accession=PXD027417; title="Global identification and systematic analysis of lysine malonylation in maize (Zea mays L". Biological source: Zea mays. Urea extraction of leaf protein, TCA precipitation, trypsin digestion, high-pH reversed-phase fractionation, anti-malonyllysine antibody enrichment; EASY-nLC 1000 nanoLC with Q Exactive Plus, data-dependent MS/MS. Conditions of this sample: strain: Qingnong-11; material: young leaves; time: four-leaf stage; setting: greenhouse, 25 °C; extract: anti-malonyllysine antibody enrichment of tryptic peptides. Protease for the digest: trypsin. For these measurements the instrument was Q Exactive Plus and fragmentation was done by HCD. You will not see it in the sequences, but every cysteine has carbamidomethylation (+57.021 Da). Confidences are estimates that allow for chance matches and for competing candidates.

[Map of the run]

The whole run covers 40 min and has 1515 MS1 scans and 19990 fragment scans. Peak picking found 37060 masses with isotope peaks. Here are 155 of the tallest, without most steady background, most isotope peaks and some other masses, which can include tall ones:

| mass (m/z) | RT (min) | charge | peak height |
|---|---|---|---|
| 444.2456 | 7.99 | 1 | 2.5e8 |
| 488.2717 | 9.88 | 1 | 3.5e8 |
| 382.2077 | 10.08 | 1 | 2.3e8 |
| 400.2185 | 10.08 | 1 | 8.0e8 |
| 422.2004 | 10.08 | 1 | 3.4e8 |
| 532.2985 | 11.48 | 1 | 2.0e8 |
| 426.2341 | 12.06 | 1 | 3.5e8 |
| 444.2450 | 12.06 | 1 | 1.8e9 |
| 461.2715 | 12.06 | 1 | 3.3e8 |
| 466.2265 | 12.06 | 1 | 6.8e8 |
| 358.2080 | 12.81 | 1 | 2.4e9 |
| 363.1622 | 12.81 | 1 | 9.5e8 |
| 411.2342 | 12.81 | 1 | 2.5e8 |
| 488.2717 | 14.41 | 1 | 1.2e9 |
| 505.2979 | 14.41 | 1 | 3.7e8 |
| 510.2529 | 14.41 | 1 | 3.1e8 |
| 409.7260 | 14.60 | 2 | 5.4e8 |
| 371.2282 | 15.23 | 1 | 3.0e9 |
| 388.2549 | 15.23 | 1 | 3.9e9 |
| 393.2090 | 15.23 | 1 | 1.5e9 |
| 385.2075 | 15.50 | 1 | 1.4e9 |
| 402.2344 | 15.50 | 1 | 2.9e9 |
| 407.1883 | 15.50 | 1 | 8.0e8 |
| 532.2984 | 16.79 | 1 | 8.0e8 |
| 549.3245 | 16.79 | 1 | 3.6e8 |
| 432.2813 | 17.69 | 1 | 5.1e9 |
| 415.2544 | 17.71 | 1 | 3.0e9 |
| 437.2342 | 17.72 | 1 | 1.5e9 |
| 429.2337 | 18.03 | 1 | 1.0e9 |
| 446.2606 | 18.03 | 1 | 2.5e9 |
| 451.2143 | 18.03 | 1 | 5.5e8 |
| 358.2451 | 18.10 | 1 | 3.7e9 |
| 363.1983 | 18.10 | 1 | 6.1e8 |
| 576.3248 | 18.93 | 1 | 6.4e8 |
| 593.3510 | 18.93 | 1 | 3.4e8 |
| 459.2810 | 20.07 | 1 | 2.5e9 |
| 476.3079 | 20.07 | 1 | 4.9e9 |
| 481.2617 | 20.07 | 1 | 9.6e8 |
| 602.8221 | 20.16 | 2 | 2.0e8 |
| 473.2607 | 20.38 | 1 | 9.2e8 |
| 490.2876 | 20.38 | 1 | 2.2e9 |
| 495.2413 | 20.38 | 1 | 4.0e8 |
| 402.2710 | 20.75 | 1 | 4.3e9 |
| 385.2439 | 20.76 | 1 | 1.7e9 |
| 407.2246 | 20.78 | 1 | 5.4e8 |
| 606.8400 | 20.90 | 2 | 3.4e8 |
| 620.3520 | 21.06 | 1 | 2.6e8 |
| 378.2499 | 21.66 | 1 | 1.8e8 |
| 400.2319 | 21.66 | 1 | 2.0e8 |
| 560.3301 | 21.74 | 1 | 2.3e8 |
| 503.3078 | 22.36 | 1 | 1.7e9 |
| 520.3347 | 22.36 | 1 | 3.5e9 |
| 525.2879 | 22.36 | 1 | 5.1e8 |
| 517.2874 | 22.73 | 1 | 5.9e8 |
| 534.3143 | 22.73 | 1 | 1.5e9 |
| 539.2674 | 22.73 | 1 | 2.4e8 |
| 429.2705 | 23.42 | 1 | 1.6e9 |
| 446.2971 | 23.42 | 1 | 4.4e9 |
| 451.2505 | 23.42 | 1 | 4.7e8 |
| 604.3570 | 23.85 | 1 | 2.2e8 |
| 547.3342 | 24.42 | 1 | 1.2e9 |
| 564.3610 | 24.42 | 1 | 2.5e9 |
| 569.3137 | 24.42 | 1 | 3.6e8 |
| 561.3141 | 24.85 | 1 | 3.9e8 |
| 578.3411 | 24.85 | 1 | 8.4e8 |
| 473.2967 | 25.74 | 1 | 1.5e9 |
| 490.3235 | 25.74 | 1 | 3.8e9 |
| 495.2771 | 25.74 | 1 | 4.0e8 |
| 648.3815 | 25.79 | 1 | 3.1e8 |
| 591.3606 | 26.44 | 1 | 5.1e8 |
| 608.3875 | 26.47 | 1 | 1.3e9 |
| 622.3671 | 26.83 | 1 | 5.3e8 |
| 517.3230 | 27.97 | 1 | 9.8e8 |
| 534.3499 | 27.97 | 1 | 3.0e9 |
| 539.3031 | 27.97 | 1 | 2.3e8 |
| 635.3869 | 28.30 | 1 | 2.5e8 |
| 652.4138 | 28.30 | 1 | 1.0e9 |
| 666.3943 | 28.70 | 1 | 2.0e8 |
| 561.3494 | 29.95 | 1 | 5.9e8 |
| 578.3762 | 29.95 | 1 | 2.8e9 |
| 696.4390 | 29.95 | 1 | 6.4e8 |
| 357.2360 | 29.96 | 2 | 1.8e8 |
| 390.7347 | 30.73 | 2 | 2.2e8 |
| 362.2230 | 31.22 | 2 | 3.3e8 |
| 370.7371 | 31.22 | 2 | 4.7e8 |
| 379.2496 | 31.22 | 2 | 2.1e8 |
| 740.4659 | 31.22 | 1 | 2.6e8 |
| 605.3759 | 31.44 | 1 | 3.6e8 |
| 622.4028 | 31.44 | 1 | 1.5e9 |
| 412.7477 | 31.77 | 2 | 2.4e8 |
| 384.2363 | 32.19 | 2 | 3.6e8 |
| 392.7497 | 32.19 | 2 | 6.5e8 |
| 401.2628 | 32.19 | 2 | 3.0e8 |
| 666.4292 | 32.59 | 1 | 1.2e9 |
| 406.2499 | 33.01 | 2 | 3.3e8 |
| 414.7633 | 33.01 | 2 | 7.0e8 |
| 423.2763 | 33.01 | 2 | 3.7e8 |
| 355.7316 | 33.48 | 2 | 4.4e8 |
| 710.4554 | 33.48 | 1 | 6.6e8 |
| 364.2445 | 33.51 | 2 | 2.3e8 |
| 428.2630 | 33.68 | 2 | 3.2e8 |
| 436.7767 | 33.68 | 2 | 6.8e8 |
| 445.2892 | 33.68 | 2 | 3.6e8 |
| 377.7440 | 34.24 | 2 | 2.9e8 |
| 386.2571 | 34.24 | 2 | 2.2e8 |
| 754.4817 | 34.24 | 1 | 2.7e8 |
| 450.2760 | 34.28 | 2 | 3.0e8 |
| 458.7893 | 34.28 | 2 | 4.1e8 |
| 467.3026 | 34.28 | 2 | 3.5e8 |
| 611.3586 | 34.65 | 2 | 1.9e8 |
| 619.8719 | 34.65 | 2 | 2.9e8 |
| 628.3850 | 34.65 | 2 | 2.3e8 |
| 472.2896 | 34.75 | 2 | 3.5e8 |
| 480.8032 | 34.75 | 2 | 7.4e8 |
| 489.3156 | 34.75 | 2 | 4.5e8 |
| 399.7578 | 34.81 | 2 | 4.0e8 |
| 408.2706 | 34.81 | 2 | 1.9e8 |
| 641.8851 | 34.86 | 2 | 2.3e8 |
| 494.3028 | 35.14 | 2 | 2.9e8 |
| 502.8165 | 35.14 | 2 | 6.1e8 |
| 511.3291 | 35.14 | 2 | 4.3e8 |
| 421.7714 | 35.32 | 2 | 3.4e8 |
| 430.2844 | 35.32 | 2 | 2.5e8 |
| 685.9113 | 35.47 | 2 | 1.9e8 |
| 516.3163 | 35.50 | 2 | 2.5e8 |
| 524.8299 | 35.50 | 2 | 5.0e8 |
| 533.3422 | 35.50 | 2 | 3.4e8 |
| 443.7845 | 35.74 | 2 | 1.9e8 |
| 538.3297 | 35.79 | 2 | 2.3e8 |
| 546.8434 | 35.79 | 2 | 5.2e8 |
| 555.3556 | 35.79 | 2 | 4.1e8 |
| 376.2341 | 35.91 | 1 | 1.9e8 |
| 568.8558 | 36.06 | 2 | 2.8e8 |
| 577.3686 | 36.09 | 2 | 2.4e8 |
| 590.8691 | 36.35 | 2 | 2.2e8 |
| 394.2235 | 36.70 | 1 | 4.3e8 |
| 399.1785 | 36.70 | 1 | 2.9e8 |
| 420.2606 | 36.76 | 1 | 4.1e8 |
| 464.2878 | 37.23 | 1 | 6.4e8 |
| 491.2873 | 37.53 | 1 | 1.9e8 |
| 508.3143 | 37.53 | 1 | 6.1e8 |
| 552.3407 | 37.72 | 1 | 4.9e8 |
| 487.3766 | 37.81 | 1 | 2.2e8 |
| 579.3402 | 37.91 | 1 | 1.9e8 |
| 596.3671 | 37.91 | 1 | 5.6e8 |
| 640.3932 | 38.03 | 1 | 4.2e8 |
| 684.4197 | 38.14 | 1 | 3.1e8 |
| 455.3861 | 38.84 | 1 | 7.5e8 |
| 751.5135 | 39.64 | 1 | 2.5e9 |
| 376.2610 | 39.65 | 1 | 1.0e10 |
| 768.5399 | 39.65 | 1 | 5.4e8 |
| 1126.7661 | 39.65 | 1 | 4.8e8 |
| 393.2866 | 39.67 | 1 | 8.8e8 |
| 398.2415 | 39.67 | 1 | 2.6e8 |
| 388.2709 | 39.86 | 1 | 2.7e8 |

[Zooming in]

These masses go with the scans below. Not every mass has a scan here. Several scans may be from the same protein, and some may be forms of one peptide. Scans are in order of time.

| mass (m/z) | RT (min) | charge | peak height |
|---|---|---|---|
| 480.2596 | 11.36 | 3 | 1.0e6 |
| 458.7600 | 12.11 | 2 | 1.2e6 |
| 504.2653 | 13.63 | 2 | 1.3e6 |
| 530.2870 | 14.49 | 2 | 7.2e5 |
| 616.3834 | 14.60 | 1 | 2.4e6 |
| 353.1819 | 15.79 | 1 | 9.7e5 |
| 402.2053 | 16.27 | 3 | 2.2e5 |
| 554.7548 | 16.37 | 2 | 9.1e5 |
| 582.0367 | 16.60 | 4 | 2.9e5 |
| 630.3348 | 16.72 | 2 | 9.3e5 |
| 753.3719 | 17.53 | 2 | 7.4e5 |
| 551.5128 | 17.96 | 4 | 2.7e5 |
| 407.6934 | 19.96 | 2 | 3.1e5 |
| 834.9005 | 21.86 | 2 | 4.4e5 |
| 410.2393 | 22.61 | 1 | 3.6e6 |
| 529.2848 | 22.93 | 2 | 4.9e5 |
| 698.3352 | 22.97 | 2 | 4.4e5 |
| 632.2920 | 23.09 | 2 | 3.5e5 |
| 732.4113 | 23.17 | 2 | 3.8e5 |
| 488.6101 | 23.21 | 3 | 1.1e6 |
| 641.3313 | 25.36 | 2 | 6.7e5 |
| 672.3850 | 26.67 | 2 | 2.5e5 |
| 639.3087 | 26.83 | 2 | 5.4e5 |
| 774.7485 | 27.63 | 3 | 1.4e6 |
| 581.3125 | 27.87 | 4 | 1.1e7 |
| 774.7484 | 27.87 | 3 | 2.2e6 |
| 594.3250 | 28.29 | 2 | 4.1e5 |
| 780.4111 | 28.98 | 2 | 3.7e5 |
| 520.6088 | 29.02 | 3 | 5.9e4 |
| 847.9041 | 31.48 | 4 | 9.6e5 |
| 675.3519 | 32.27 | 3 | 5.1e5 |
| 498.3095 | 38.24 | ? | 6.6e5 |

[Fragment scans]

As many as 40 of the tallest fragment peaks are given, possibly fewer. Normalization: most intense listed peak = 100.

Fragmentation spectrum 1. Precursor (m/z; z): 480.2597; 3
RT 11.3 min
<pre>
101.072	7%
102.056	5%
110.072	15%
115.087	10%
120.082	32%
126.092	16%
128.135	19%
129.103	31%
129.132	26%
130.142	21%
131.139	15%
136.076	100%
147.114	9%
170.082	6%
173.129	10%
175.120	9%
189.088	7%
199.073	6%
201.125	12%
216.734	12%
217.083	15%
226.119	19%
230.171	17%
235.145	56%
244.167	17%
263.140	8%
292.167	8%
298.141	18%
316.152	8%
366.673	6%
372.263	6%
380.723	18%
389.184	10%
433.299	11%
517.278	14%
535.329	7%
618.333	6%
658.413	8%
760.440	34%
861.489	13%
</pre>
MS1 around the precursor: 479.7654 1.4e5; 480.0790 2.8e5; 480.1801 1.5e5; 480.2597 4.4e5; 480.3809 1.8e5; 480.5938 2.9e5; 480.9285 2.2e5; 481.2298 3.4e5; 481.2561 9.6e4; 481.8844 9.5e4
Potential peptides:
1) YVDTVTPQYKPK | 0.99
From: ATP synthase subunit d, mitochondrial (At3g52300, A0A8J8XDT0)
Annotated peaks: 101.072 immonium Q, 129.103 y1-H2O, 136.076 immonium Y, 147.114 y1, 173.129 internal TV-CO, 189.088 internal DT-CO, 199.073 internal DT-H2O, 201.125 internal TV, 217.083 internal DT, 226.119 internal PQ, 235.145 a2, 244.167 y2, 263.140 b2, 292.167 internal YK, 298.141 internal VDT-H2O, 316.152 internal VDT, 372.263 y3, 380.723 y6^2, 389.184 internal PQY, 517.278 internal PQYK, 535.329 y4, 760.440 y6, 861.489 y7

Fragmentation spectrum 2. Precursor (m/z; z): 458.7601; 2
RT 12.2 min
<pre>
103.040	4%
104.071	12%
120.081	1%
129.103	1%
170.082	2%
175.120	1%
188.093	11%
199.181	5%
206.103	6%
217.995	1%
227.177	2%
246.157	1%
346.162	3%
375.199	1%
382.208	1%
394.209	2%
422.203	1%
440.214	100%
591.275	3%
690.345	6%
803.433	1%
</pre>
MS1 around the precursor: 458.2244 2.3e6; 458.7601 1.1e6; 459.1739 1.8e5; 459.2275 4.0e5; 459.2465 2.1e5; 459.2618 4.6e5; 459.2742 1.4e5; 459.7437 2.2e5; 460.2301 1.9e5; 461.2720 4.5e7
Potential peptides:
1) LLVTDEAR | 0.90
From: ATP synthase subunit d, mitochondrial (At3g52300, A0A8J8XDT0)
Annotated peaks: 175.120 y1, 199.181 a2, 227.177 b2, 246.157 y2, 375.199 y3, 591.275 y5, 690.345 y6, 803.433 y7

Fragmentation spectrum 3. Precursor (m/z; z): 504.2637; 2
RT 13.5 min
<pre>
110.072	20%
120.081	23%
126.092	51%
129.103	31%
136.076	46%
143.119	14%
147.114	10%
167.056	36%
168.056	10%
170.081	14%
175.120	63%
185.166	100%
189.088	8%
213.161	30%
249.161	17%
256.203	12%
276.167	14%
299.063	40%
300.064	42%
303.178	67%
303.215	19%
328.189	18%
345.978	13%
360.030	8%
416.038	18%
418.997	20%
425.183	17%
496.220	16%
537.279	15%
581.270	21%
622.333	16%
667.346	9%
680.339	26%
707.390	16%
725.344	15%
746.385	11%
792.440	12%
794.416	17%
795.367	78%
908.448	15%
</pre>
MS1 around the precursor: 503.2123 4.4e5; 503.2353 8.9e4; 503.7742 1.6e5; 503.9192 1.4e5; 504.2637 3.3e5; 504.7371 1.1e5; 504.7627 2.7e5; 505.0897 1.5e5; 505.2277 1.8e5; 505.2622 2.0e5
Potential peptides:
1) VLDVYDQR | 0.99
From: glutathione transferase (GSTF11_0, A0A317Y5S8)
Annotated peaks: 136.076 immonium Y, 175.120 y1, 185.166 a2, 213.161 b2, 303.178 y2, 328.189 b3, 581.270 y4, 680.339 y5, 795.367 y6, 908.448 y7

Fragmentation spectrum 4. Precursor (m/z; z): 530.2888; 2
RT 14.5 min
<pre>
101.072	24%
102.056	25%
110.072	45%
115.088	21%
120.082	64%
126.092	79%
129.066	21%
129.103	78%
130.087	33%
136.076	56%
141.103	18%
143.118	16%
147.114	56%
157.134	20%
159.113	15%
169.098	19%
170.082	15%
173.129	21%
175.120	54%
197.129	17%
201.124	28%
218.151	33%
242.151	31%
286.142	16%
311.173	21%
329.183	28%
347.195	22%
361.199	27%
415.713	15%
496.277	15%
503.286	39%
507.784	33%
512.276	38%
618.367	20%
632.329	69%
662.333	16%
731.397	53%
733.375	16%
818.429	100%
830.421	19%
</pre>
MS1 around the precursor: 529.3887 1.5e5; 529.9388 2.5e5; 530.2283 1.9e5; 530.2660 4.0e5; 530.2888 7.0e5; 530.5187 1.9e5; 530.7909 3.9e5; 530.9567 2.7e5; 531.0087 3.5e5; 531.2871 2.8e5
Potential peptides:
1) GALSVEGVEAK | 0.99
From: NAD(P)H dehydrogenase (quinone) (LOC100283201, A0A804NCD4)
Annotated peaks: 101.072 a2, 102.056 immonium E, 129.066 b2, 129.103 y1-H2O, 130.087 y1-NH3, 147.114 y1, 201.124 y2-NH3, 218.151 y2, 242.151 b3, 286.142 internal VEG, 311.173 b4-H2O, 329.183 b4, 347.195 y3, 503.286 y5, 632.329 y6, 731.397 y7, 818.429 y8

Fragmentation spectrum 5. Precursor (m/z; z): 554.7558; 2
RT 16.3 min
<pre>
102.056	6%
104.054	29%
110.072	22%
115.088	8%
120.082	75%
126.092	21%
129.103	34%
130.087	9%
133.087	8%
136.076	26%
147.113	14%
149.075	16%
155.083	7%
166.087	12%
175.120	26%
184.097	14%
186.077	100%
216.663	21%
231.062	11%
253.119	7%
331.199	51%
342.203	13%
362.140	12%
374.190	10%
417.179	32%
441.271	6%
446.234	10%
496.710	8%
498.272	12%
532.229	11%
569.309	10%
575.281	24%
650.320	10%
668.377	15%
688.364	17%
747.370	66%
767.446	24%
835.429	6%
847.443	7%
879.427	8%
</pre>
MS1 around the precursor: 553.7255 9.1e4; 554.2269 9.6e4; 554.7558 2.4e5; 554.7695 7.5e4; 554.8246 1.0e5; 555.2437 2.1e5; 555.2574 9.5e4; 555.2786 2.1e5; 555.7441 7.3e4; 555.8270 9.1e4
Potential peptides:
1) M(ox)K(mal)PGFDPSK | 0.90
From: NAD(P)-binding domain-containing protein (Zm00014a_031013, A0A8J8XJ64)
Annotated peaks: 104.054 immonium M, 120.082 immonium F, 129.103 y1-H2O, 130.087 y1-NH3, 147.113 y1, 331.199 y3, 362.140 b2, 374.190 y7^2, 417.179 internal PGFD, 575.281 y5-H2O, 650.320 y6, 747.370 y7

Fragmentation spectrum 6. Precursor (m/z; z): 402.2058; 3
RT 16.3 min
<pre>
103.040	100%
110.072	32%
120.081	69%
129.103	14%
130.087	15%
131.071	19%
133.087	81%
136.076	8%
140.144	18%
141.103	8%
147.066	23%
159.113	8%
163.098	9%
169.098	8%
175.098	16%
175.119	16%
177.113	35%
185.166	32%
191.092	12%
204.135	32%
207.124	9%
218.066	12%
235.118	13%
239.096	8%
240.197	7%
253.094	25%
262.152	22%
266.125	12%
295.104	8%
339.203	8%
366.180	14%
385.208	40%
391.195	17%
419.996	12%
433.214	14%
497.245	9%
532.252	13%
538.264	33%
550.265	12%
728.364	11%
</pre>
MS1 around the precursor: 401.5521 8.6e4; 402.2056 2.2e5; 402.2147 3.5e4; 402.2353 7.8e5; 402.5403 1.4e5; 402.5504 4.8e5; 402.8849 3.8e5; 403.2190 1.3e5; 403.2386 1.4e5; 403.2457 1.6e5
Potential peptides:
1) DHLTTVFESR | 0.99
From: glutathione transferase (GSTF11_0, A0A317Y5S8)
Annotated peaks: 110.072 immonium H, 120.081 immonium F, 175.119 y1, 253.094 b2, 262.152 y2, 366.180 b3, 391.195 y3, 538.264 y4, 550.265 b5-H2O

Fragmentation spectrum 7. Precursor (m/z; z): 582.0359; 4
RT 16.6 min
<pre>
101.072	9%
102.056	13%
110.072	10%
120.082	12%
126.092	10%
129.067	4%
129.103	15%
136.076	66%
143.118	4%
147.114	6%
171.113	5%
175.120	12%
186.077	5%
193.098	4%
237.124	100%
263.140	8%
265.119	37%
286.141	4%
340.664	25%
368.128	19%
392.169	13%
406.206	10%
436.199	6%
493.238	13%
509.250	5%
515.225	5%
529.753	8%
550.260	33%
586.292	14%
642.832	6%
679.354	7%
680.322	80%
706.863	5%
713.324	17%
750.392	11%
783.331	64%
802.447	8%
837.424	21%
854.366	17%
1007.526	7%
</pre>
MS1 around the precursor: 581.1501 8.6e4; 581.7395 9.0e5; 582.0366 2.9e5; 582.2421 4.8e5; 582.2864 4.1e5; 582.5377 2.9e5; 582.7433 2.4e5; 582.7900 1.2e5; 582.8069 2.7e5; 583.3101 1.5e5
Potential peptides:
1) YKNEGHDTIILAGAEYGSGSSR | 0.90
From: aconitate hydratase (Zm00014a_014851, A0A317Y6F2)
Annotated peaks: 102.056 immonium E, 110.072 immonium H, 136.076 immonium Y, 175.120 y1, 406.206 b3, 493.238 y5, 509.250 y20^4, 529.753 b9^2, 550.260 y6, 586.292 b10^2, 642.832 b11^2, 706.863 b13^2, 713.324 y7

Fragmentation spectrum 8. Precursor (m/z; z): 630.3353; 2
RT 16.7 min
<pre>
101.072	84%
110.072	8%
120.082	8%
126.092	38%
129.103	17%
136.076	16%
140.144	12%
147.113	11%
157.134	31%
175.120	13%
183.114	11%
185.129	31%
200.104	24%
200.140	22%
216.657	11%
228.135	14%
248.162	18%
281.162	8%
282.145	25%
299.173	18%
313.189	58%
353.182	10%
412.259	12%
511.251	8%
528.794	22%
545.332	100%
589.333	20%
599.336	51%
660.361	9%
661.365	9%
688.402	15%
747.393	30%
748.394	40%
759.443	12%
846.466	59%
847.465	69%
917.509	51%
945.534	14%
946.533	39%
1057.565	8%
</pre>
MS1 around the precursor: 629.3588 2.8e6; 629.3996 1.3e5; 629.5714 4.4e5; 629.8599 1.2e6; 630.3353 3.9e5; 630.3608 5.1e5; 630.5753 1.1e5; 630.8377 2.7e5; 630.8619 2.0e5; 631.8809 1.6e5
Potential peptides:
1) QK(mal)ASAVAELTR | 0.99
From: Outer mitochondrial membrane protein porin (B6SS48)
Annotated peaks: 101.072 a1, 175.120 y1, 589.333 y5, 688.402 y6, 759.443 y7, 846.466 y8, 917.509 y9

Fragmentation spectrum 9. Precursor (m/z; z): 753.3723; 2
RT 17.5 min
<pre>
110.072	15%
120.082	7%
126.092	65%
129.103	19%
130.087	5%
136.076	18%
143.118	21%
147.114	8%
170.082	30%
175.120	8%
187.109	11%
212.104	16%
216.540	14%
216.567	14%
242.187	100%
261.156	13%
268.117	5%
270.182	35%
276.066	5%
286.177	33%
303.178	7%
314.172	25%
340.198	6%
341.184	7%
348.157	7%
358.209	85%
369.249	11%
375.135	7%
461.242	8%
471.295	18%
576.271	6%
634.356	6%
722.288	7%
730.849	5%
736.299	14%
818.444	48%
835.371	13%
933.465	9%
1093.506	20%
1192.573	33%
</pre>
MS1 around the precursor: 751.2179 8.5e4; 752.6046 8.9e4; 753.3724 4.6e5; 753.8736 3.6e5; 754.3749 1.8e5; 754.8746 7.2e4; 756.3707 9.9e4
Potential peptides:
1) K(mal)VVCDPSYLPNK | 0.99
From: Guanosine nucleotide diphosphate dissociation inhibitor (ZEAMMB73_Zm00001d010251, A0A1D6FQ35)
Annotated peaks: 129.103 y1-H2O, 130.087 y1-NH3, 136.076 immonium Y, 147.114 y1, 187.109 a1, 212.104 internal PN, 261.156 y2, 276.066 internal CD, 286.177 a2, 314.172 b2, 340.198 y3-H2O, 341.184 y3-NH3, 348.157 internal PSY, 358.209 y3, 375.135 internal VCD, 461.242 internal PSYL, 471.295 y4, 634.356 y5, 818.444 y7, 933.465 y8, 1093.506 y9, 1192.573 y10

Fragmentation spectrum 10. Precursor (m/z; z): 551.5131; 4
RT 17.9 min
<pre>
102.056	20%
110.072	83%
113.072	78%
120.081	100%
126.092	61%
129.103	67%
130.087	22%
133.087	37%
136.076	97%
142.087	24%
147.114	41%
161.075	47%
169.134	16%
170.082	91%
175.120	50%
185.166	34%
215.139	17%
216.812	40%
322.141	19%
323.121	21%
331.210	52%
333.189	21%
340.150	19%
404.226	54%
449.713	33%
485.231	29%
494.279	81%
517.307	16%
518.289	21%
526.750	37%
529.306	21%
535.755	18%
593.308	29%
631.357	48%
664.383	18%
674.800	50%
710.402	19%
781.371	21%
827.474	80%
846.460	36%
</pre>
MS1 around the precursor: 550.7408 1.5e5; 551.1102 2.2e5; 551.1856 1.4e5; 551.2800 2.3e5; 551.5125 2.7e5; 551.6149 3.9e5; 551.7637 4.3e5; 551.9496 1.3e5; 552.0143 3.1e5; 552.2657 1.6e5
Potential peptides:
1) AYRPSHADATYDFK(mal)YGVR | 0.90
From: Chorismate synthase (ZEAMMB73_Zm00001d028477, A0A1D6JWL3)
Annotated peaks: 110.072 immonium H, 120.081 immonium F, 136.076 immonium Y, 175.120 y1, 331.210 y3, 449.713 b8^2, 485.231 b9^2, 494.279 y4, 526.750 b10-H2O^2, 535.755 b10^2, 674.800 b12^2

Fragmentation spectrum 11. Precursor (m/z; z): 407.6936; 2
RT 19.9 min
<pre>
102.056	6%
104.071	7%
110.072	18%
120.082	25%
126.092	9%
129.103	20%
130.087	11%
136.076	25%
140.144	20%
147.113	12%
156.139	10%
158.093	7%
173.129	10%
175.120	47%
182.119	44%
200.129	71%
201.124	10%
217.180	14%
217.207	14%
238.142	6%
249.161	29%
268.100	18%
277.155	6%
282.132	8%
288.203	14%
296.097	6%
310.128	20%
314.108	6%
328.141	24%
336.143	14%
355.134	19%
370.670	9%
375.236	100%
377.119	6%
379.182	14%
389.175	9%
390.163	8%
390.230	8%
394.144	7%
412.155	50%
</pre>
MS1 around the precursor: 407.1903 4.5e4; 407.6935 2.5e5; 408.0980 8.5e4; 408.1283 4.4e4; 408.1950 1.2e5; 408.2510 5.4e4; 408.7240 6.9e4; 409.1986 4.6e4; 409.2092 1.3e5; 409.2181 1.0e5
Potential peptides: unidentified

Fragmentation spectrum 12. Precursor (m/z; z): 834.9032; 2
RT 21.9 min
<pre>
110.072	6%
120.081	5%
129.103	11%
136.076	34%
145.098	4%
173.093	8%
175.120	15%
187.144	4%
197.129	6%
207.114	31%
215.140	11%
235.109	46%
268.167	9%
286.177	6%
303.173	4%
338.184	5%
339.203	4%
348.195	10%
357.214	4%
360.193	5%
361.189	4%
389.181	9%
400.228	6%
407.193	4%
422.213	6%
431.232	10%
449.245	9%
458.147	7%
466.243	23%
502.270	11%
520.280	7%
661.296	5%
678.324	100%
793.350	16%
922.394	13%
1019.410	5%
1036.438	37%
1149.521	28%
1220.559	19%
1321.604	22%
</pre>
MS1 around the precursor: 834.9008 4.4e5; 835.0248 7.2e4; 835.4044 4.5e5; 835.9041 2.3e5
Potential peptides:
1) AYITALNEDPDQYR | 0.99
From: Protein THYLAKOID FORMATION 1 chloroplastic (ZEAMMB73_Zm00001d021764, A0A1D6IF49)
Annotated peaks: 136.076 immonium Y, 145.098 internal TA-CO, 173.093 internal TA, 175.120 y1, 187.144 internal IT-CO, 197.129 internal IT-H2O, 207.114 a2, 215.140 internal IT, 235.109 b2, 268.167 internal ITA-H2O, 286.177 internal ITA, 338.184 y2, 348.195 b3, 431.232 b4-H2O, 449.245 b4, 466.243 y3, 502.270 b5-H2O, 520.280 b5, 678.324 y5, 793.350 y6, 922.394 y7, 1019.410 y8-NH3, 1036.438 y8, 1149.521 y9, 1220.559 y10, 1321.604 y11

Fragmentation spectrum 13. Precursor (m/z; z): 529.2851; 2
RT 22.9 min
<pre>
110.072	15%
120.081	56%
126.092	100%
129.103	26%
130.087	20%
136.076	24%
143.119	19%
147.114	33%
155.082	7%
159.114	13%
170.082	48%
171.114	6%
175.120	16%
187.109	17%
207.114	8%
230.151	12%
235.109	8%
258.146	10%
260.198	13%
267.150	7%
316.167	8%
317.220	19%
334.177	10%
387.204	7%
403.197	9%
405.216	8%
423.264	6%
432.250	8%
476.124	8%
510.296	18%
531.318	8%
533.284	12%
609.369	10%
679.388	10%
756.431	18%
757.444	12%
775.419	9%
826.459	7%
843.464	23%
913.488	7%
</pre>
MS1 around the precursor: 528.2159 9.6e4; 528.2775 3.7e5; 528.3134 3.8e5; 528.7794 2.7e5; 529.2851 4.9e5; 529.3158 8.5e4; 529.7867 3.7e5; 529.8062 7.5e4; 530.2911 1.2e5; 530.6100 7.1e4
Potential peptides:
1) K(mal)SFVSYIK | 0.99
From: Translationally-controlled tumor protein homolog (TCTP, Q8H6A5)
Annotated peaks: 120.081 immonium F, 129.103 y1-H2O, 130.087 y1-NH3, 136.076 immonium Y, 147.114 y1, 187.109 a1, 260.198 y2, 316.167 internal SFV-H2O, 334.177 internal SFV, 423.264 y3, 510.296 y4, 609.369 y5, 756.431 y6, 757.444 y6 iso1, 843.464 y7

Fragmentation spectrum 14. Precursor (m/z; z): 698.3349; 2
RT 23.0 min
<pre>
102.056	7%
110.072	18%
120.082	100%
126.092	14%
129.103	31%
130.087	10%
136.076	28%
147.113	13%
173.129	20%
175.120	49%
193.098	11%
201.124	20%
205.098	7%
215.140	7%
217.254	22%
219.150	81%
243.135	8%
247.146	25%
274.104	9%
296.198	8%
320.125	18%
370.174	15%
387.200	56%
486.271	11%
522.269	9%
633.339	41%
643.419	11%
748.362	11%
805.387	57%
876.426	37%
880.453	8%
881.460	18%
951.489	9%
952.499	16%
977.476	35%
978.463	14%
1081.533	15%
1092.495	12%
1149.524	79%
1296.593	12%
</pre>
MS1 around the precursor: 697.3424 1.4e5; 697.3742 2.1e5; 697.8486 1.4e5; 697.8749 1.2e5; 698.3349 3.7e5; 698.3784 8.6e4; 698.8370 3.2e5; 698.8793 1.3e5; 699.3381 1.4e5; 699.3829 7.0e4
Potential peptides:
1) VFGDTAGDFVPDR | 0.99
From: hydroperoxide dehydratase (CYP74A2_0, A0A3L6DD69)
Annotated peaks: 120.082 immonium F, 175.120 y1, 205.098 internal FG, 219.150 a2, 247.146 b2, 274.104 internal GDT, 320.125 internal FGD, 370.174 y3-NH3, 387.200 y3, 486.271 y4, 633.339 y5, 748.362 y6, 805.387 y7, 876.426 y8, 977.476 y9, 978.463 y9 iso1, 1092.495 y10, 1149.524 y11, 1296.593 y12

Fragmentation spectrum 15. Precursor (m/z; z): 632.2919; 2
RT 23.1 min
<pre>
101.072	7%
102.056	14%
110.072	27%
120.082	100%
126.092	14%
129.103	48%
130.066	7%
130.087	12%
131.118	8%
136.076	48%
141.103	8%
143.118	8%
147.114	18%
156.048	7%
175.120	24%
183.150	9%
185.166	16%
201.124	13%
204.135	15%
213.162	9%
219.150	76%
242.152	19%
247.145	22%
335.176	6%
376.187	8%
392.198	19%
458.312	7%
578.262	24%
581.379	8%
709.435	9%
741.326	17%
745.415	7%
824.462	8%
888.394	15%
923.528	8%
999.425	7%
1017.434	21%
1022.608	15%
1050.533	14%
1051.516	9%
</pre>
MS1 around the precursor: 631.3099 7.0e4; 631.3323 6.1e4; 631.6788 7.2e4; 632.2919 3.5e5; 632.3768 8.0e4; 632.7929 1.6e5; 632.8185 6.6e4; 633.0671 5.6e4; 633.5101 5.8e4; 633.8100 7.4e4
Potential peptides:
1) FVEFYGEGMGK | 0.99
From: a variant or close relative of aconitate hydratase (Zm00014a_014851, A0A317Y6F2)
Annotated peaks: 102.056 immonium E, 120.082 immonium F, 129.103 y1-H2O, 130.087 y1-NH3, 136.076 immonium Y, 147.114 y1, 204.135 y2, 219.150 a2, 247.145 b2, 335.176 y3, 376.187 b3, 392.198 y4, 578.262 y6, 741.326 y7, 888.394 y8, 999.425 y9-H2O, 1017.434 y9

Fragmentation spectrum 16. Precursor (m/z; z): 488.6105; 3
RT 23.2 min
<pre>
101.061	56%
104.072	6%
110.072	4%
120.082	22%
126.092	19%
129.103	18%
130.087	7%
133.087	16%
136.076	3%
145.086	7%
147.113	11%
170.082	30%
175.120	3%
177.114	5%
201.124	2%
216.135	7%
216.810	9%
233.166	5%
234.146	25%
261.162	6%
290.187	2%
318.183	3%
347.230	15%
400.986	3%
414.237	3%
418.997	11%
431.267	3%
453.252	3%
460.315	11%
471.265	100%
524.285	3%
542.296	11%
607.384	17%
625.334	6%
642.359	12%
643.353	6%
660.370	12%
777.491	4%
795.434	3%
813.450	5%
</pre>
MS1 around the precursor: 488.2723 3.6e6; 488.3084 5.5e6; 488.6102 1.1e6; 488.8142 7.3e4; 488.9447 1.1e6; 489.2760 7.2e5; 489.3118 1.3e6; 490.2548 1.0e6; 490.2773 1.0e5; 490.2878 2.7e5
Potential peptides:
1) KGVEGATK(mal)FLLSK | 0.99
From: Translationally-controlled tumor protein homolog (TCTP, Q8H6A5)
Annotated peaks: 120.082 immonium F, 129.103 y1-H2O, 130.087 y1-NH3, 147.113 y1, 201.124 internal LS, 216.135 y2-H2O, 233.166 internal FL-CO, 234.146 y2, 261.162 internal FL, 347.230 y3, 414.237 b4, 453.252 b5-H2O, 460.315 y4, 524.285 b6-H2O, 542.296 b6, 607.384 y5, 625.334 b7-H2O

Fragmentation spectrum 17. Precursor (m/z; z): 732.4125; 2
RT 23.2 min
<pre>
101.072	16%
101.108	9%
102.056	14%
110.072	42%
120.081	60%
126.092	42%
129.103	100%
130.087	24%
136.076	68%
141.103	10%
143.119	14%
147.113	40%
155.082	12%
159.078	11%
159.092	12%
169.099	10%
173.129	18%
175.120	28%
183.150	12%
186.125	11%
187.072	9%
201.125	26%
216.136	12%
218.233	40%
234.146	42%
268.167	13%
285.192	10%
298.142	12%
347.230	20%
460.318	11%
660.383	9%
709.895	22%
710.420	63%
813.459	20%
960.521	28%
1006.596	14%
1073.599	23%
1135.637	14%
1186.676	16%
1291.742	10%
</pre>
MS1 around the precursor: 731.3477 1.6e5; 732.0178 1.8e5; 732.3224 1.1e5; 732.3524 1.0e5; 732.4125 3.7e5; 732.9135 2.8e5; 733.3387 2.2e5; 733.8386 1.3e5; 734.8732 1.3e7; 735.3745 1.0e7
Same neutral mass as scan 16, at another charge and at about the same time. The peaks in common include scan 16's y1, y2, y3 and y4.
Potential peptides:
1) KGVEGATK(mal)FLLSK | 0.99
From: Translationally-controlled tumor protein homolog (TCTP, Q8H6A5)
Annotated peaks: 101.108 a1, 102.056 immonium E, 120.081 immonium F, 129.103 y1-H2O, 130.087 y1-NH3, 147.113 y1, 169.099 b2-NH3, 186.125 b2, 216.136 y2-H2O, 234.146 y2, 268.167 b3-NH3, 285.192 b3, 347.230 y3, 460.318 y4

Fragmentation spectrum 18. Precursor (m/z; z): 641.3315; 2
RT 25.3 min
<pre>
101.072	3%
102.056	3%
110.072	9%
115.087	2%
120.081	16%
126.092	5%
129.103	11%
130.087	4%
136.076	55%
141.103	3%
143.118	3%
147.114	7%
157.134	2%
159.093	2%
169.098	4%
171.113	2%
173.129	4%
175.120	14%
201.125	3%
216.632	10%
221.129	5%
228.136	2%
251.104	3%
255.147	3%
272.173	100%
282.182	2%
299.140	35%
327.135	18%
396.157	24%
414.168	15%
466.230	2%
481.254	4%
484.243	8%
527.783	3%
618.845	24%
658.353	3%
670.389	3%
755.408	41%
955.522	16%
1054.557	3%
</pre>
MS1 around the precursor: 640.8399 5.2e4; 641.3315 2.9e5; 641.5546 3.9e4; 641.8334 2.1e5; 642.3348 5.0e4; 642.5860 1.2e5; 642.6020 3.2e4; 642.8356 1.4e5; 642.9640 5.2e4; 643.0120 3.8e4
Potential peptides:
1) YYSLPALSDPR | 0.99
From: aconitate hydratase (Zm00014a_014851, A0A317Y6F2)
Annotated peaks: 136.076 immonium Y, 141.103 internal PA-CO, 169.098 internal PA, 173.129 internal SL-CO, 175.120 y1, 201.125 internal SL, 251.104 internal YS, 255.147 y2-NH3, 272.173 y2, 282.182 internal LPA, 299.140 a2, 327.135 b2, 396.157 b3-H2O, 414.168 b3, 484.243 internal PALSD, 658.353 y6, 755.408 y7, 955.522 y9

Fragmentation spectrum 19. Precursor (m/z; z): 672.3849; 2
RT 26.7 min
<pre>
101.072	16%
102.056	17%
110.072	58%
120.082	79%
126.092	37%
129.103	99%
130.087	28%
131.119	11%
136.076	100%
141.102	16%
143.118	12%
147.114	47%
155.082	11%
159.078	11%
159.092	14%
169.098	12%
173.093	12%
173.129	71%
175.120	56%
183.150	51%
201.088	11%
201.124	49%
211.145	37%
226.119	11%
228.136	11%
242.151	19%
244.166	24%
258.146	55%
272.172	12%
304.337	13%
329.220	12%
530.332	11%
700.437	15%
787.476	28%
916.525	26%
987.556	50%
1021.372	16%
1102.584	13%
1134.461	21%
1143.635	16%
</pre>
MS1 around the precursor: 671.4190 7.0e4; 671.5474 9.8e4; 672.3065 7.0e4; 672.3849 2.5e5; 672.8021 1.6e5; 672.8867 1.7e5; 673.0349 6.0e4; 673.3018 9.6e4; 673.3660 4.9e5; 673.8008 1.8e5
Potential peptides:
1) SLGVAESGLGNLVK | 0.98
From: Obg-like ATPase 1 (ychF_1, A0A317YLG9)
Annotated peaks: 102.056 immonium E, 129.103 y1-H2O, 130.087 y1-NH3, 147.114 y1, 173.129 a2, 201.124 b2, 228.136 internal GVA, 258.146 b3, 530.332 y5, 700.437 y7, 787.476 y8, 916.525 y9, 987.556 y10, 1143.635 y12

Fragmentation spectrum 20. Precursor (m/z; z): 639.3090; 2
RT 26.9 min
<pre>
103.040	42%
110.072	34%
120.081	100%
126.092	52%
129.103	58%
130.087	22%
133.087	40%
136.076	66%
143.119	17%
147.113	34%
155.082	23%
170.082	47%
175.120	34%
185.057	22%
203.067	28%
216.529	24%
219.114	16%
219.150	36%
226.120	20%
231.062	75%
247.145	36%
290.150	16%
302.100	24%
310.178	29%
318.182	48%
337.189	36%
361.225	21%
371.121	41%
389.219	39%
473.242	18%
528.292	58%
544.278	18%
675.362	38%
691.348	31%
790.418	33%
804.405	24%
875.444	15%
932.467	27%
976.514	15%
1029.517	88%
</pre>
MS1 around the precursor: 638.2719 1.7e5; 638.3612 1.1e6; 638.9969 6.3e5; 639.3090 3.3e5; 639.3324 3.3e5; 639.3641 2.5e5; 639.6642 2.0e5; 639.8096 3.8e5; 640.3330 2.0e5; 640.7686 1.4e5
Potential peptides:
1) DDASVVFAYYK | 0.99
From: a variant or close relative of Translationally-controlled tumor protein homolog (TCTP, Q8H6A5)
Annotated peaks: 120.081 immonium F, 129.103 y1-H2O, 130.087 y1-NH3, 136.076 immonium Y, 147.113 y1, 203.067 a2, 219.114 internal FA, 219.150 internal VF-CO, 231.062 b2, 247.145 internal VF, 302.100 b3, 310.178 y2, 318.182 internal VFA, 371.121 b4-H2O, 473.242 y3, 544.278 y4, 691.348 y5, 790.418 y6, 976.514 y8

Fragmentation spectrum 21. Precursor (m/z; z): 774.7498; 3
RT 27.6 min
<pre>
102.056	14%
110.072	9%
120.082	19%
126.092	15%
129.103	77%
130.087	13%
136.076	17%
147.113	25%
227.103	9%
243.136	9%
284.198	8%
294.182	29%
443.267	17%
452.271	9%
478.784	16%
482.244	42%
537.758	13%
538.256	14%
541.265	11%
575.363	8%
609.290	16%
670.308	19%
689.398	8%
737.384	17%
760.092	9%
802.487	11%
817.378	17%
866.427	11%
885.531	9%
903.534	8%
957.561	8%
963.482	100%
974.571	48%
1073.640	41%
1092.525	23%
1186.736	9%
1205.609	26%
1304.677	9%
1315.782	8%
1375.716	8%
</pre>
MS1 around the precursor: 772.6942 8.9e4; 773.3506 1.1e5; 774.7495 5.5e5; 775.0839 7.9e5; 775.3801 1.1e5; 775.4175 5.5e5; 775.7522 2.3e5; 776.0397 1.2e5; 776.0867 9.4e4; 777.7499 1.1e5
Potential peptides:
1) KYIK(mal)NLTAVLEPEKADEFK | 0.55
2) K(mal)YIKNLTAVLEPEKADEFK | 0.45
The fragments leave the site open.
From: Translationally-controlled tumor protein homolog (TCTP, Q8H6A5)
Annotated peaks, taking the likeliest candidate: 102.056 immonium E, 120.082 immonium F, 129.103 y1-H2O, 130.087 y1-NH3, 136.076 immonium Y, 147.113 y1, 227.103 internal EP, 243.136 internal LE, 284.198 internal AVL, 294.182 y2, 482.244 y8^2, 537.758 y9-H2O^2, 538.256 y4, 541.265 internal PEKAD, 609.290 y5, 670.308 internal PEKADE, 737.384 y6, 866.427 y7, 963.482 y8, 1092.525 y9, 1205.609 y10, 1304.677 y11, 1375.716 y12

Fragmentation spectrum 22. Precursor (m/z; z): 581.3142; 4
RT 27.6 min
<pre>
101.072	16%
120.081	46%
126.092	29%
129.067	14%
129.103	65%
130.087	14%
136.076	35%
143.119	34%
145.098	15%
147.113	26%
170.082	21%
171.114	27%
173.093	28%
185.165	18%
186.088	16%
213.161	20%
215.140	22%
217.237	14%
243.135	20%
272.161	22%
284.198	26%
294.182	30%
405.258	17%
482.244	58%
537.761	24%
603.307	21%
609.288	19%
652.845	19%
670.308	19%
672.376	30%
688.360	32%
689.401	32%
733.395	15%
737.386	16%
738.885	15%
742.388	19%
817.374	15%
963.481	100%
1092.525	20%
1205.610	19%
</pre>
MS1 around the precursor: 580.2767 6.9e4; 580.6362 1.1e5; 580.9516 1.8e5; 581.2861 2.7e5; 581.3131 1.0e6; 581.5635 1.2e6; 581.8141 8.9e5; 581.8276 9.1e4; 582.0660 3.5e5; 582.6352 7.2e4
Potential peptides:
1) KYIK(mal)NLTAVLEPEKADEFK | 0.75
2) K(mal)YIKNLTAVLEPEKADEFK | 0.25
The fragments leave the site open.
From: Translationally-controlled tumor protein homolog (TCTP, Q8H6A5)
Annotated peaks, taking the likeliest candidate: 120.081 immonium F, 129.103 y1-H2O, 130.087 y1-NH3, 136.076 immonium Y, 143.119 internal AV-CO, 145.098 internal TA-CO, 147.113 y1, 171.114 internal AV, 173.093 internal TA, 185.165 internal VL-CO, 213.161 internal VL, 215.140 internal LT, 243.135 internal LE, 272.161 internal TAV, 284.198 internal AVL, 294.182 y2, 482.244 y8^2, 537.761 y9-H2O^2, 603.307 y10^2, 609.288 y5, 652.845 y11^2, 670.308 internal PEKADE, 688.360 y12^2, 733.395 b5, 737.386 y6, 738.885 y13^2, 963.481 y8, 1092.525 y9, 1205.610 y10

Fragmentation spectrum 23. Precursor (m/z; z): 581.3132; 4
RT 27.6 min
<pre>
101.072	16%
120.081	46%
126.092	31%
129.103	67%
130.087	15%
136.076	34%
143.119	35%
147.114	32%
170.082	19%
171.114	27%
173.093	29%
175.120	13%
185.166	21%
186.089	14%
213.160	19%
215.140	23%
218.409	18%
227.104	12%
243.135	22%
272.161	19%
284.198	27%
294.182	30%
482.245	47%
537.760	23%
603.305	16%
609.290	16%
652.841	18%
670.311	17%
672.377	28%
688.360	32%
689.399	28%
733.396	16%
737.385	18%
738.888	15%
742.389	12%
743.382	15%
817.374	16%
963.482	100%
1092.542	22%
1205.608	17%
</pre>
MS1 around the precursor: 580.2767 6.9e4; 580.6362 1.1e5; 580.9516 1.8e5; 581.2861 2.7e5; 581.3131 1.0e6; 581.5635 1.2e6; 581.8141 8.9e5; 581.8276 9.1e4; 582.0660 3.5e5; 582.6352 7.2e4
Potential peptides:
1) KYIK(mal)NLTAVLEPEKADEFK | 0.55
2) K(mal)YIKNLTAVLEPEKADEFK | 0.45
The fragments leave the site open.
From: Translationally-controlled tumor protein homolog (TCTP, Q8H6A5)
Annotated peaks, taking the likeliest candidate: 120.081 immonium F, 129.103 y1-H2O, 130.087 y1-NH3, 136.076 immonium Y, 143.119 internal AV-CO, 147.114 y1, 171.114 internal AV, 173.093 internal TA, 185.166 internal VL-CO, 213.160 internal VL, 215.140 internal LT, 227.104 internal EP, 243.135 internal LE, 272.161 internal TAV, 284.198 internal AVL, 294.182 y2, 482.245 y8^2, 537.760 y9-H2O^2, 603.305 y10^2, 609.290 y5, 652.841 y11^2, 670.311 internal PEKADE, 688.360 y12^2, 733.396 b5, 737.385 y6, 738.888 y13^2, 963.482 y8, 1205.608 y10

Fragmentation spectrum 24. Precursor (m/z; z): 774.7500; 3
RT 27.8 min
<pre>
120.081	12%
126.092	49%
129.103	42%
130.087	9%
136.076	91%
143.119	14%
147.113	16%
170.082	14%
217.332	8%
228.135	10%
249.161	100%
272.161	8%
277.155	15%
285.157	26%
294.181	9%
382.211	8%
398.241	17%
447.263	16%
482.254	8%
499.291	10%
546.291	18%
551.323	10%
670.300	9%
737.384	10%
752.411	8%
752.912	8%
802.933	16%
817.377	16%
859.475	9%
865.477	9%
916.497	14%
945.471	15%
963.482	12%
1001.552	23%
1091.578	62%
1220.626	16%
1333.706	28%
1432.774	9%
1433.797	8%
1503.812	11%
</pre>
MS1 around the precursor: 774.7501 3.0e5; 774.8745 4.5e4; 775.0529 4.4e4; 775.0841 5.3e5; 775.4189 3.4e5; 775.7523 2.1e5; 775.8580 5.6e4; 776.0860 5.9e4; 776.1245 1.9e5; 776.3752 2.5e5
Potential peptides:
1) YIK(mal)NLTAVLEPEKADEFKK | 0.99
From: Translationally-controlled tumor protein homolog (TCTP, Q8H6A5)
Annotated peaks: 120.081 immonium F, 129.103 y1-H2O, 130.087 y1-NH3, 136.076 immonium Y, 147.113 y1, 228.135 internal NL, 249.161 a2, 272.161 internal TAV, 277.155 b2, 546.291 y9^2, 551.323 y4, 670.300 internal PEKADE, 737.384 y6, 752.411 y13^2, 752.912 y13^2 iso1, 802.933 y14^2, 859.475 y15^2, 865.477 y7, 916.497 y16^2, 1091.578 y9, 1220.626 y10, 1333.706 y11, 1432.774 y12, 1433.797 y12 iso1, 1503.812 y13

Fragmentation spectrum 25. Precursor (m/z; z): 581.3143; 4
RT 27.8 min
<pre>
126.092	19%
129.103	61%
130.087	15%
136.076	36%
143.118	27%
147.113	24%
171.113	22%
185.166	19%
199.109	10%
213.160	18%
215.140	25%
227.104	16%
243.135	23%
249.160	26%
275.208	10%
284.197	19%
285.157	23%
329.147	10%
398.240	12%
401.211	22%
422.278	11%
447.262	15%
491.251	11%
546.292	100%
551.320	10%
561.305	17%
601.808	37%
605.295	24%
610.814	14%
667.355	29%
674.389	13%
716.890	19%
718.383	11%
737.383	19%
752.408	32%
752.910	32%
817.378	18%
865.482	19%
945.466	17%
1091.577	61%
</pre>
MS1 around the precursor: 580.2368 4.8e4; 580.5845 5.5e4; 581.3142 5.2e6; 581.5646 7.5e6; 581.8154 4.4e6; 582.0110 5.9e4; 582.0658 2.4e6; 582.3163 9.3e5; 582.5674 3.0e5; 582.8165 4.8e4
The same neutral mass as scan 24, in a different charge state and at about the same time. Shared peaks include scan 24's y1, y4, y6, y7, y9, y9^2 and y13^2.
Potential peptides:
1) YIK(mal)NLTAVLEPEKADEFKK | 0.99
From: Translationally-controlled tumor protein homolog (TCTP, Q8H6A5)
Annotated peaks: 129.103 y1-H2O, 130.087 y1-NH3, 136.076 immonium Y, 143.118 internal AV-CO, 147.113 y1, 171.113 internal AV, 185.166 internal VL-CO, 199.109 internal EP-CO, 213.160 internal VL, 215.140 internal LT, 227.104 internal EP, 243.135 internal LE, 249.160 a2, 275.208 y2, 284.197 internal AVL, 329.147 internal K(mal)N, 401.211 b6-H2O^2, 422.278 y3, 491.251 b3, 546.292 y9^2, 551.320 y4, 601.808 y10-H2O^2, 605.295 b4, 610.814 y10^2, 667.355 y11^2, 716.890 y12^2, 718.383 b5, 737.383 y6, 752.408 y13^2, 752.910 y13^2 iso1, 865.482 y7, 1091.577 y9

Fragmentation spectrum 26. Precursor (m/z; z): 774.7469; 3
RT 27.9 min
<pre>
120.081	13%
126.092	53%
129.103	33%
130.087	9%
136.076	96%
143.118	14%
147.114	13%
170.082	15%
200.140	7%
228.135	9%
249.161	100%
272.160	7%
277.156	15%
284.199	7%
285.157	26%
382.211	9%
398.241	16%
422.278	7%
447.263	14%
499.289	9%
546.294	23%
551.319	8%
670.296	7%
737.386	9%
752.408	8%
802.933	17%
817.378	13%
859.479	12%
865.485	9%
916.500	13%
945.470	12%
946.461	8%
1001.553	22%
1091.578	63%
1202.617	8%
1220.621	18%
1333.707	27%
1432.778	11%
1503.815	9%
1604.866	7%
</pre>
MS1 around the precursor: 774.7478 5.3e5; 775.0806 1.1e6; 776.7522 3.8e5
Same neutral mass as scan 25, at another charge and at about the same time. Shared peaks include that scan's y1, y3, y4, y6, y7, y9, y9^2 and y13^2.
Potential peptides:
1) YIK(mal)NLTAVLEPEKADEFKK | 0.99
From: Translationally-controlled tumor protein homolog (TCTP, Q8H6A5)
Annotated peaks: 120.081 immonium F, 129.103 y1-H2O, 130.087 y1-NH3, 136.076 immonium Y, 147.114 y1, 200.140 internal KA, 228.135 internal NL, 249.161 a2, 272.160 internal TAV, 277.156 b2, 284.199 internal AVL, 422.278 y3, 546.294 y9^2, 551.319 y4, 737.386 y6, 752.408 y13^2, 802.933 y14^2, 859.479 y15^2, 865.485 y7, 916.500 y16^2, 1091.578 y9, 1202.617 y10-H2O, 1220.621 y10, 1333.707 y11, 1432.778 y12, 1503.815 y13, 1604.866 y14

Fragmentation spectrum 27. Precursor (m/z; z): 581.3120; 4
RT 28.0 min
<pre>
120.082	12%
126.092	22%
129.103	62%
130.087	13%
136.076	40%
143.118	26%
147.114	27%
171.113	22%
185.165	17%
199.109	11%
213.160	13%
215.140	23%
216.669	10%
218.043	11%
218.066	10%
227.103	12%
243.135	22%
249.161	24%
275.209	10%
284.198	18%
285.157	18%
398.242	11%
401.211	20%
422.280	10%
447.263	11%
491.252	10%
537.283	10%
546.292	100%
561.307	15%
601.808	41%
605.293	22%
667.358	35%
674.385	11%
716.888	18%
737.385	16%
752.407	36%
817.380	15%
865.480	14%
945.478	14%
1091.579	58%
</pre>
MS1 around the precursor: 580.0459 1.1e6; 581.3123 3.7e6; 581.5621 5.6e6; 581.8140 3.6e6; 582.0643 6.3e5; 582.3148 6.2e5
Same neutral mass as scan 26, in a different charge state and at about the same time. Recurring here: that scan's y1, y3, y6, y7, y9, y9^2 and y13^2.
Potential peptides:
1) YIK(mal)NLTAVLEPEKADEFKK | 0.99
From: Translationally-controlled tumor protein homolog (TCTP, Q8H6A5)
Annotated peaks: 120.082 immonium F, 129.103 y1-H2O, 130.087 y1-NH3, 136.076 immonium Y, 143.118 internal AV-CO, 147.114 y1, 171.113 internal AV, 185.165 internal VL-CO, 199.109 internal EP-CO, 213.160 internal VL, 215.140 internal LT, 227.103 internal EP, 243.135 internal LE, 249.161 a2, 275.209 y2, 284.198 internal AVL, 401.211 b6-H2O^2, 422.280 y3, 491.252 b3, 537.283 y9-H2O^2, 546.292 y9^2, 601.808 y10-H2O^2, 605.293 b4, 667.358 y11^2, 716.888 y12^2, 737.385 y6, 752.407 y13^2, 865.480 y7, 1091.579 y9

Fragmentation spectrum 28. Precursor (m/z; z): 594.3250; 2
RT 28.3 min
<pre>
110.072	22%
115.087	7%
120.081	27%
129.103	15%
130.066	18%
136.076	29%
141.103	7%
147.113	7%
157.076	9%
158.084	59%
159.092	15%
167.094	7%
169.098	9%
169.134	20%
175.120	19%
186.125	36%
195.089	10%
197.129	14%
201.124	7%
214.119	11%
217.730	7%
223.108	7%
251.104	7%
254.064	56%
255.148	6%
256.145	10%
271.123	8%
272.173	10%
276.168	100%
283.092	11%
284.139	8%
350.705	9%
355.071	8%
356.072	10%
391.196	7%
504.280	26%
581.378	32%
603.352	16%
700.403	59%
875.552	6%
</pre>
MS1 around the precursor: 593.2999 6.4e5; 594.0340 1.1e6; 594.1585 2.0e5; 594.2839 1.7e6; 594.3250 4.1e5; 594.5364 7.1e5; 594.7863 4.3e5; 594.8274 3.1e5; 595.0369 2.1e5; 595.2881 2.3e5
Potential peptides: unknown

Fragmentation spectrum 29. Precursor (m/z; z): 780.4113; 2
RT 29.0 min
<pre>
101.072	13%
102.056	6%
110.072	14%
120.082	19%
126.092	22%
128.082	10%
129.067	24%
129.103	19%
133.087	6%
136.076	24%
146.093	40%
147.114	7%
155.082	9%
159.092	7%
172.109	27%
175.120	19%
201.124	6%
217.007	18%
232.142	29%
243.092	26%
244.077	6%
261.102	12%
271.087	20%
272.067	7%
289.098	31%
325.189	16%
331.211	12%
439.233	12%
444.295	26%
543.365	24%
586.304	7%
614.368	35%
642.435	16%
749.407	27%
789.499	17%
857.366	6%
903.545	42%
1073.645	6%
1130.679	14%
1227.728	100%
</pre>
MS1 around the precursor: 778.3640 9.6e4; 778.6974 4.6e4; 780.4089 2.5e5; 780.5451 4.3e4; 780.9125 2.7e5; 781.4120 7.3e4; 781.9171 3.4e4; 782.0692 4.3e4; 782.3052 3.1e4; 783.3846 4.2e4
Potential peptides:
1) QCPGK(mal)NFVVLVGR | 0.90
From: hydroperoxide dehydratase (CYP74A2_0, A0A3L6DD69)
Annotated peaks: 101.072 a1, 120.082 immonium F, 175.120 y1, 232.142 y2, 261.102 a2, 271.087 b2-H2O, 289.098 b2, 331.211 y3, 444.295 y4, 543.365 y5, 642.435 y6, 789.499 y7, 903.545 y8

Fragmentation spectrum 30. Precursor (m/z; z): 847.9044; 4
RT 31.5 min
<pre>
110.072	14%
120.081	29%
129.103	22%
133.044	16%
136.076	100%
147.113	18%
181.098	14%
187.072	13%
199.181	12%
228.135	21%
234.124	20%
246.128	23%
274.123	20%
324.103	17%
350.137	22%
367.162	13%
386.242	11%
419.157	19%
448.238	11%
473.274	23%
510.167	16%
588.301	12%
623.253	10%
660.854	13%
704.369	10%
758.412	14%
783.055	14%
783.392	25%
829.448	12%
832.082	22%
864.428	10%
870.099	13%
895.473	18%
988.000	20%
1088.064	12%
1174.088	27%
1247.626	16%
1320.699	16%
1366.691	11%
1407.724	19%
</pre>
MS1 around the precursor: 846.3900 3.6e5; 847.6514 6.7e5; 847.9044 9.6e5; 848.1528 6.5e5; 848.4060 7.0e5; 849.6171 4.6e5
Potential peptides:
1) DAYCLLNFGDSITTDHISPAGSIHK(mal)DSPAAK isolated at M+1 | 0.35
2) other | 0.65
From: a variant or close relative of aconitate hydratase (Zm00014a_014851, A0A317Y6F2), if the peptide is right
Annotated peaks: 110.072 immonium H, 120.081 immonium F, 129.103 y1-H2O, 133.044 immonium C(cam), 136.076 immonium Y, 147.113 y1, 187.072 b2, 228.135 y5-H2O^2, 350.137 b3, 386.242 y4, 473.274 y5, 510.167 b4, 588.301 y6, 623.253 b5

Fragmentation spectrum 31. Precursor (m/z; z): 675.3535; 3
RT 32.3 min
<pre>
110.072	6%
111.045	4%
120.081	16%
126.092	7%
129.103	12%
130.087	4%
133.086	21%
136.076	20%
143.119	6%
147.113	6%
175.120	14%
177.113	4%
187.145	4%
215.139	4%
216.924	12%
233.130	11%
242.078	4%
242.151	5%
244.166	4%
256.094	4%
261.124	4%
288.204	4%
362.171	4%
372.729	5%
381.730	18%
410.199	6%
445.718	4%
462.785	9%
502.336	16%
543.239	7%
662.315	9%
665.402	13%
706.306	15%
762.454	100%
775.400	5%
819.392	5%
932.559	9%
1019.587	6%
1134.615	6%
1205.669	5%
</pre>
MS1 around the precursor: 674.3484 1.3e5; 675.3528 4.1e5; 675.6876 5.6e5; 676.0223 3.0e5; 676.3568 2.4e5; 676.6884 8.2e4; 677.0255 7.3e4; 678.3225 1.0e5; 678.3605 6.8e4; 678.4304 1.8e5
Potential peptides:
1) K(mal)AEQYLADSGLPYTIIR | 0.50
2) K(mal)AEQYLADSGIPYTIIR | 0.50
The I/L forms fit the peaks equally well.
From: NAD(P)-binding domain-containing protein (Zm00014a_031013, A0A8J8XJ64)
Annotated peaks, taking the likeliest candidate: 136.076 immonium Y, 175.120 y1, 187.145 internal TI-CO, 215.139 internal TI, 233.130 internal PY-CO, 261.124 internal PY, 288.204 y2, 362.171 internal PYT, 372.729 y6-H2O^2, 381.730 y6^2, 410.199 b6^2, 445.718 b7^2, 502.336 y4, 543.239 b4, 665.402 y5, 706.306 b5, 762.454 y6, 819.392 b6, 932.559 y8, 1019.587 y9, 1134.615 y10

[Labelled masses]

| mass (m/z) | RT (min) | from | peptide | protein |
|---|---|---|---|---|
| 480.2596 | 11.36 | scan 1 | YVDTVTPQYKPK | ATP synthase subunit d, mitochondrial (A0A8J8XDT0) |
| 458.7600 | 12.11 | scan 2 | LLVTDEAR | ATP synthase subunit d, mitochondrial (A0A8J8XDT0) |
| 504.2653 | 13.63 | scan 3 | VLDVYDQR | glutathione transferase (A0A317Y5S8) |
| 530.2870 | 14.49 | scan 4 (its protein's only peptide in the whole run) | GALSVEGVEAK | NAD(P)H dehydrogenase (quinone) (A0A804NCD4) (rests on one peptide) |
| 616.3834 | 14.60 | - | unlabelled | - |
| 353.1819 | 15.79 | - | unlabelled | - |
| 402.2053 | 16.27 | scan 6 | DHLTTVFESR | glutathione transferase (A0A317Y5S8) |
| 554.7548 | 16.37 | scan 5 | M(ox)K(mal)PGFDPSK | NAD(P)-binding domain-containing protein (A0A8J8XJ64) |
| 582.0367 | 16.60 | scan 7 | YKNEGHDTIILAGAEYGSGSSR | aconitate hydratase (A0A317Y6F2) |
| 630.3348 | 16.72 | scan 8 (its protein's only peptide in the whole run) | QK(mal)ASAVAELTR | Outer mitochondrial membrane protein porin (B6SS48) (rests on one peptide) |
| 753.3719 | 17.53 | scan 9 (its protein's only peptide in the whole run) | K(mal)VVCDPSYLPNK | Guanosine nucleotide diphosphate dissociation inhibitor (A0A1D6FQ35) (rests on one peptide) |
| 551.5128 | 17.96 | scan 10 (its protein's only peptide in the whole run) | AYRPSHADATYDFK(mal)YGVR | Chorismate synthase (A0A1D6JWL3) (rests on one peptide) |
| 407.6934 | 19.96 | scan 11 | unlabelled | - |
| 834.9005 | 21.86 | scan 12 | AYITALNEDPDQYR | Protein THYLAKOID FORMATION 1 chloroplastic (A0A1D6IF49) |
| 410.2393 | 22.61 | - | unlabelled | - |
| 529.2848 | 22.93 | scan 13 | K(mal)SFVSYIK | TCTP |
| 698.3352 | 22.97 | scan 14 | VFGDTAGDFVPDR | hydroperoxide dehydratase (A0A3L6DD69) |
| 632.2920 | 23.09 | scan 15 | FVEFYGEGMGK | a variant or close relative of aconitate hydratase (A0A317Y6F2) |
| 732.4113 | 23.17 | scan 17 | KGVEGATK(mal)FLLSK | TCTP |
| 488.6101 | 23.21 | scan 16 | KGVEGATK(mal)FLLSK | TCTP |
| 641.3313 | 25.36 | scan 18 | YYSLPALSDPR | aconitate hydratase (A0A317Y6F2) |
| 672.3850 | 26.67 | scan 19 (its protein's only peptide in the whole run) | SLGVAESGLGNLVK | Obg-like ATPase 1 (A0A317YLG9) (rests on one peptide) |
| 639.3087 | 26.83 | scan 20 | DDASVVFAYYK | a variant or close relative of TCTP |
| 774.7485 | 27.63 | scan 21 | KYIK(mal)NLTAVLEPEKADEFK (site uncertain) | TCTP |
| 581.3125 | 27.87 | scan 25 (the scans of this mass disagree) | YIK(mal)NLTAVLEPEKADEFKK | TCTP |
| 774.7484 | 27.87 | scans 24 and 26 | YIK(mal)NLTAVLEPEKADEFKK | TCTP |
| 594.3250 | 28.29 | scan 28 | unlabelled | - |
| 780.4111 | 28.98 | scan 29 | QCPGK(mal)NFVVLVGR | hydroperoxide dehydratase (A0A3L6DD69) |
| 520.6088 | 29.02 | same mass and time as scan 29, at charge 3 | QCPGK(mal)NFVVLVGR | hydroperoxide dehydratase (A0A3L6DD69) |
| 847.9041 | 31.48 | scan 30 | DAYCLLNFGDSITTDHISPAGSIHK(mal)DSPAAK isolated at M+1 (only a guess) | a variant or close relative of aconitate hydratase (A0A317Y6F2), if the peptide is right |
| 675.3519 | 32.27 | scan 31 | K(mal)AEQYLADSGLPYTIIR (I or L uncertain) | NAD(P)-binding domain-containing protein (A0A8J8XJ64) |
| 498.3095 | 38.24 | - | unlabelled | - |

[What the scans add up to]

- Scans 1 and 2: 2 peptides of ATP synthase subunit d, mitochondrial (At3g52300, A0A8J8XDT0). These scans cover residues 29-36 and 101-112 of its 178 residues.
- Scans 3 and 6: 2 peptides of glutathione transferase (GSTF11_0, A0A317Y5S8). These scans cover residues 61-70 and 149-156 of its 224 residues.
- Scans 5 and 31: 2 peptides of NAD(P)-binding domain-containing protein (Zm00014a_031013, A0A8J8XJ64). These scans cover residues 128-136 and 202-218 of its 298 residues.
- Scans 7, 15 and 18: 3 peptides of aconitate hydratase (Zm00014a_014851, A0A317Y6F2) or of its close relatives. Scan 30 may belong here too.
- Scans 13, 16, 17, 20, 21, 22, 23, 24, 25, 26 and 27: 5 peptides of Translationally-controlled tumor protein homolog (TCTP, Q8H6A5) or of its close relatives.
- Scans 14 and 29: 2 peptides of hydroperoxide dehydratase (CYP74A2_0, A0A3L6DD69). These scans cover residues 387-399 and 429-441 of its 482 residues.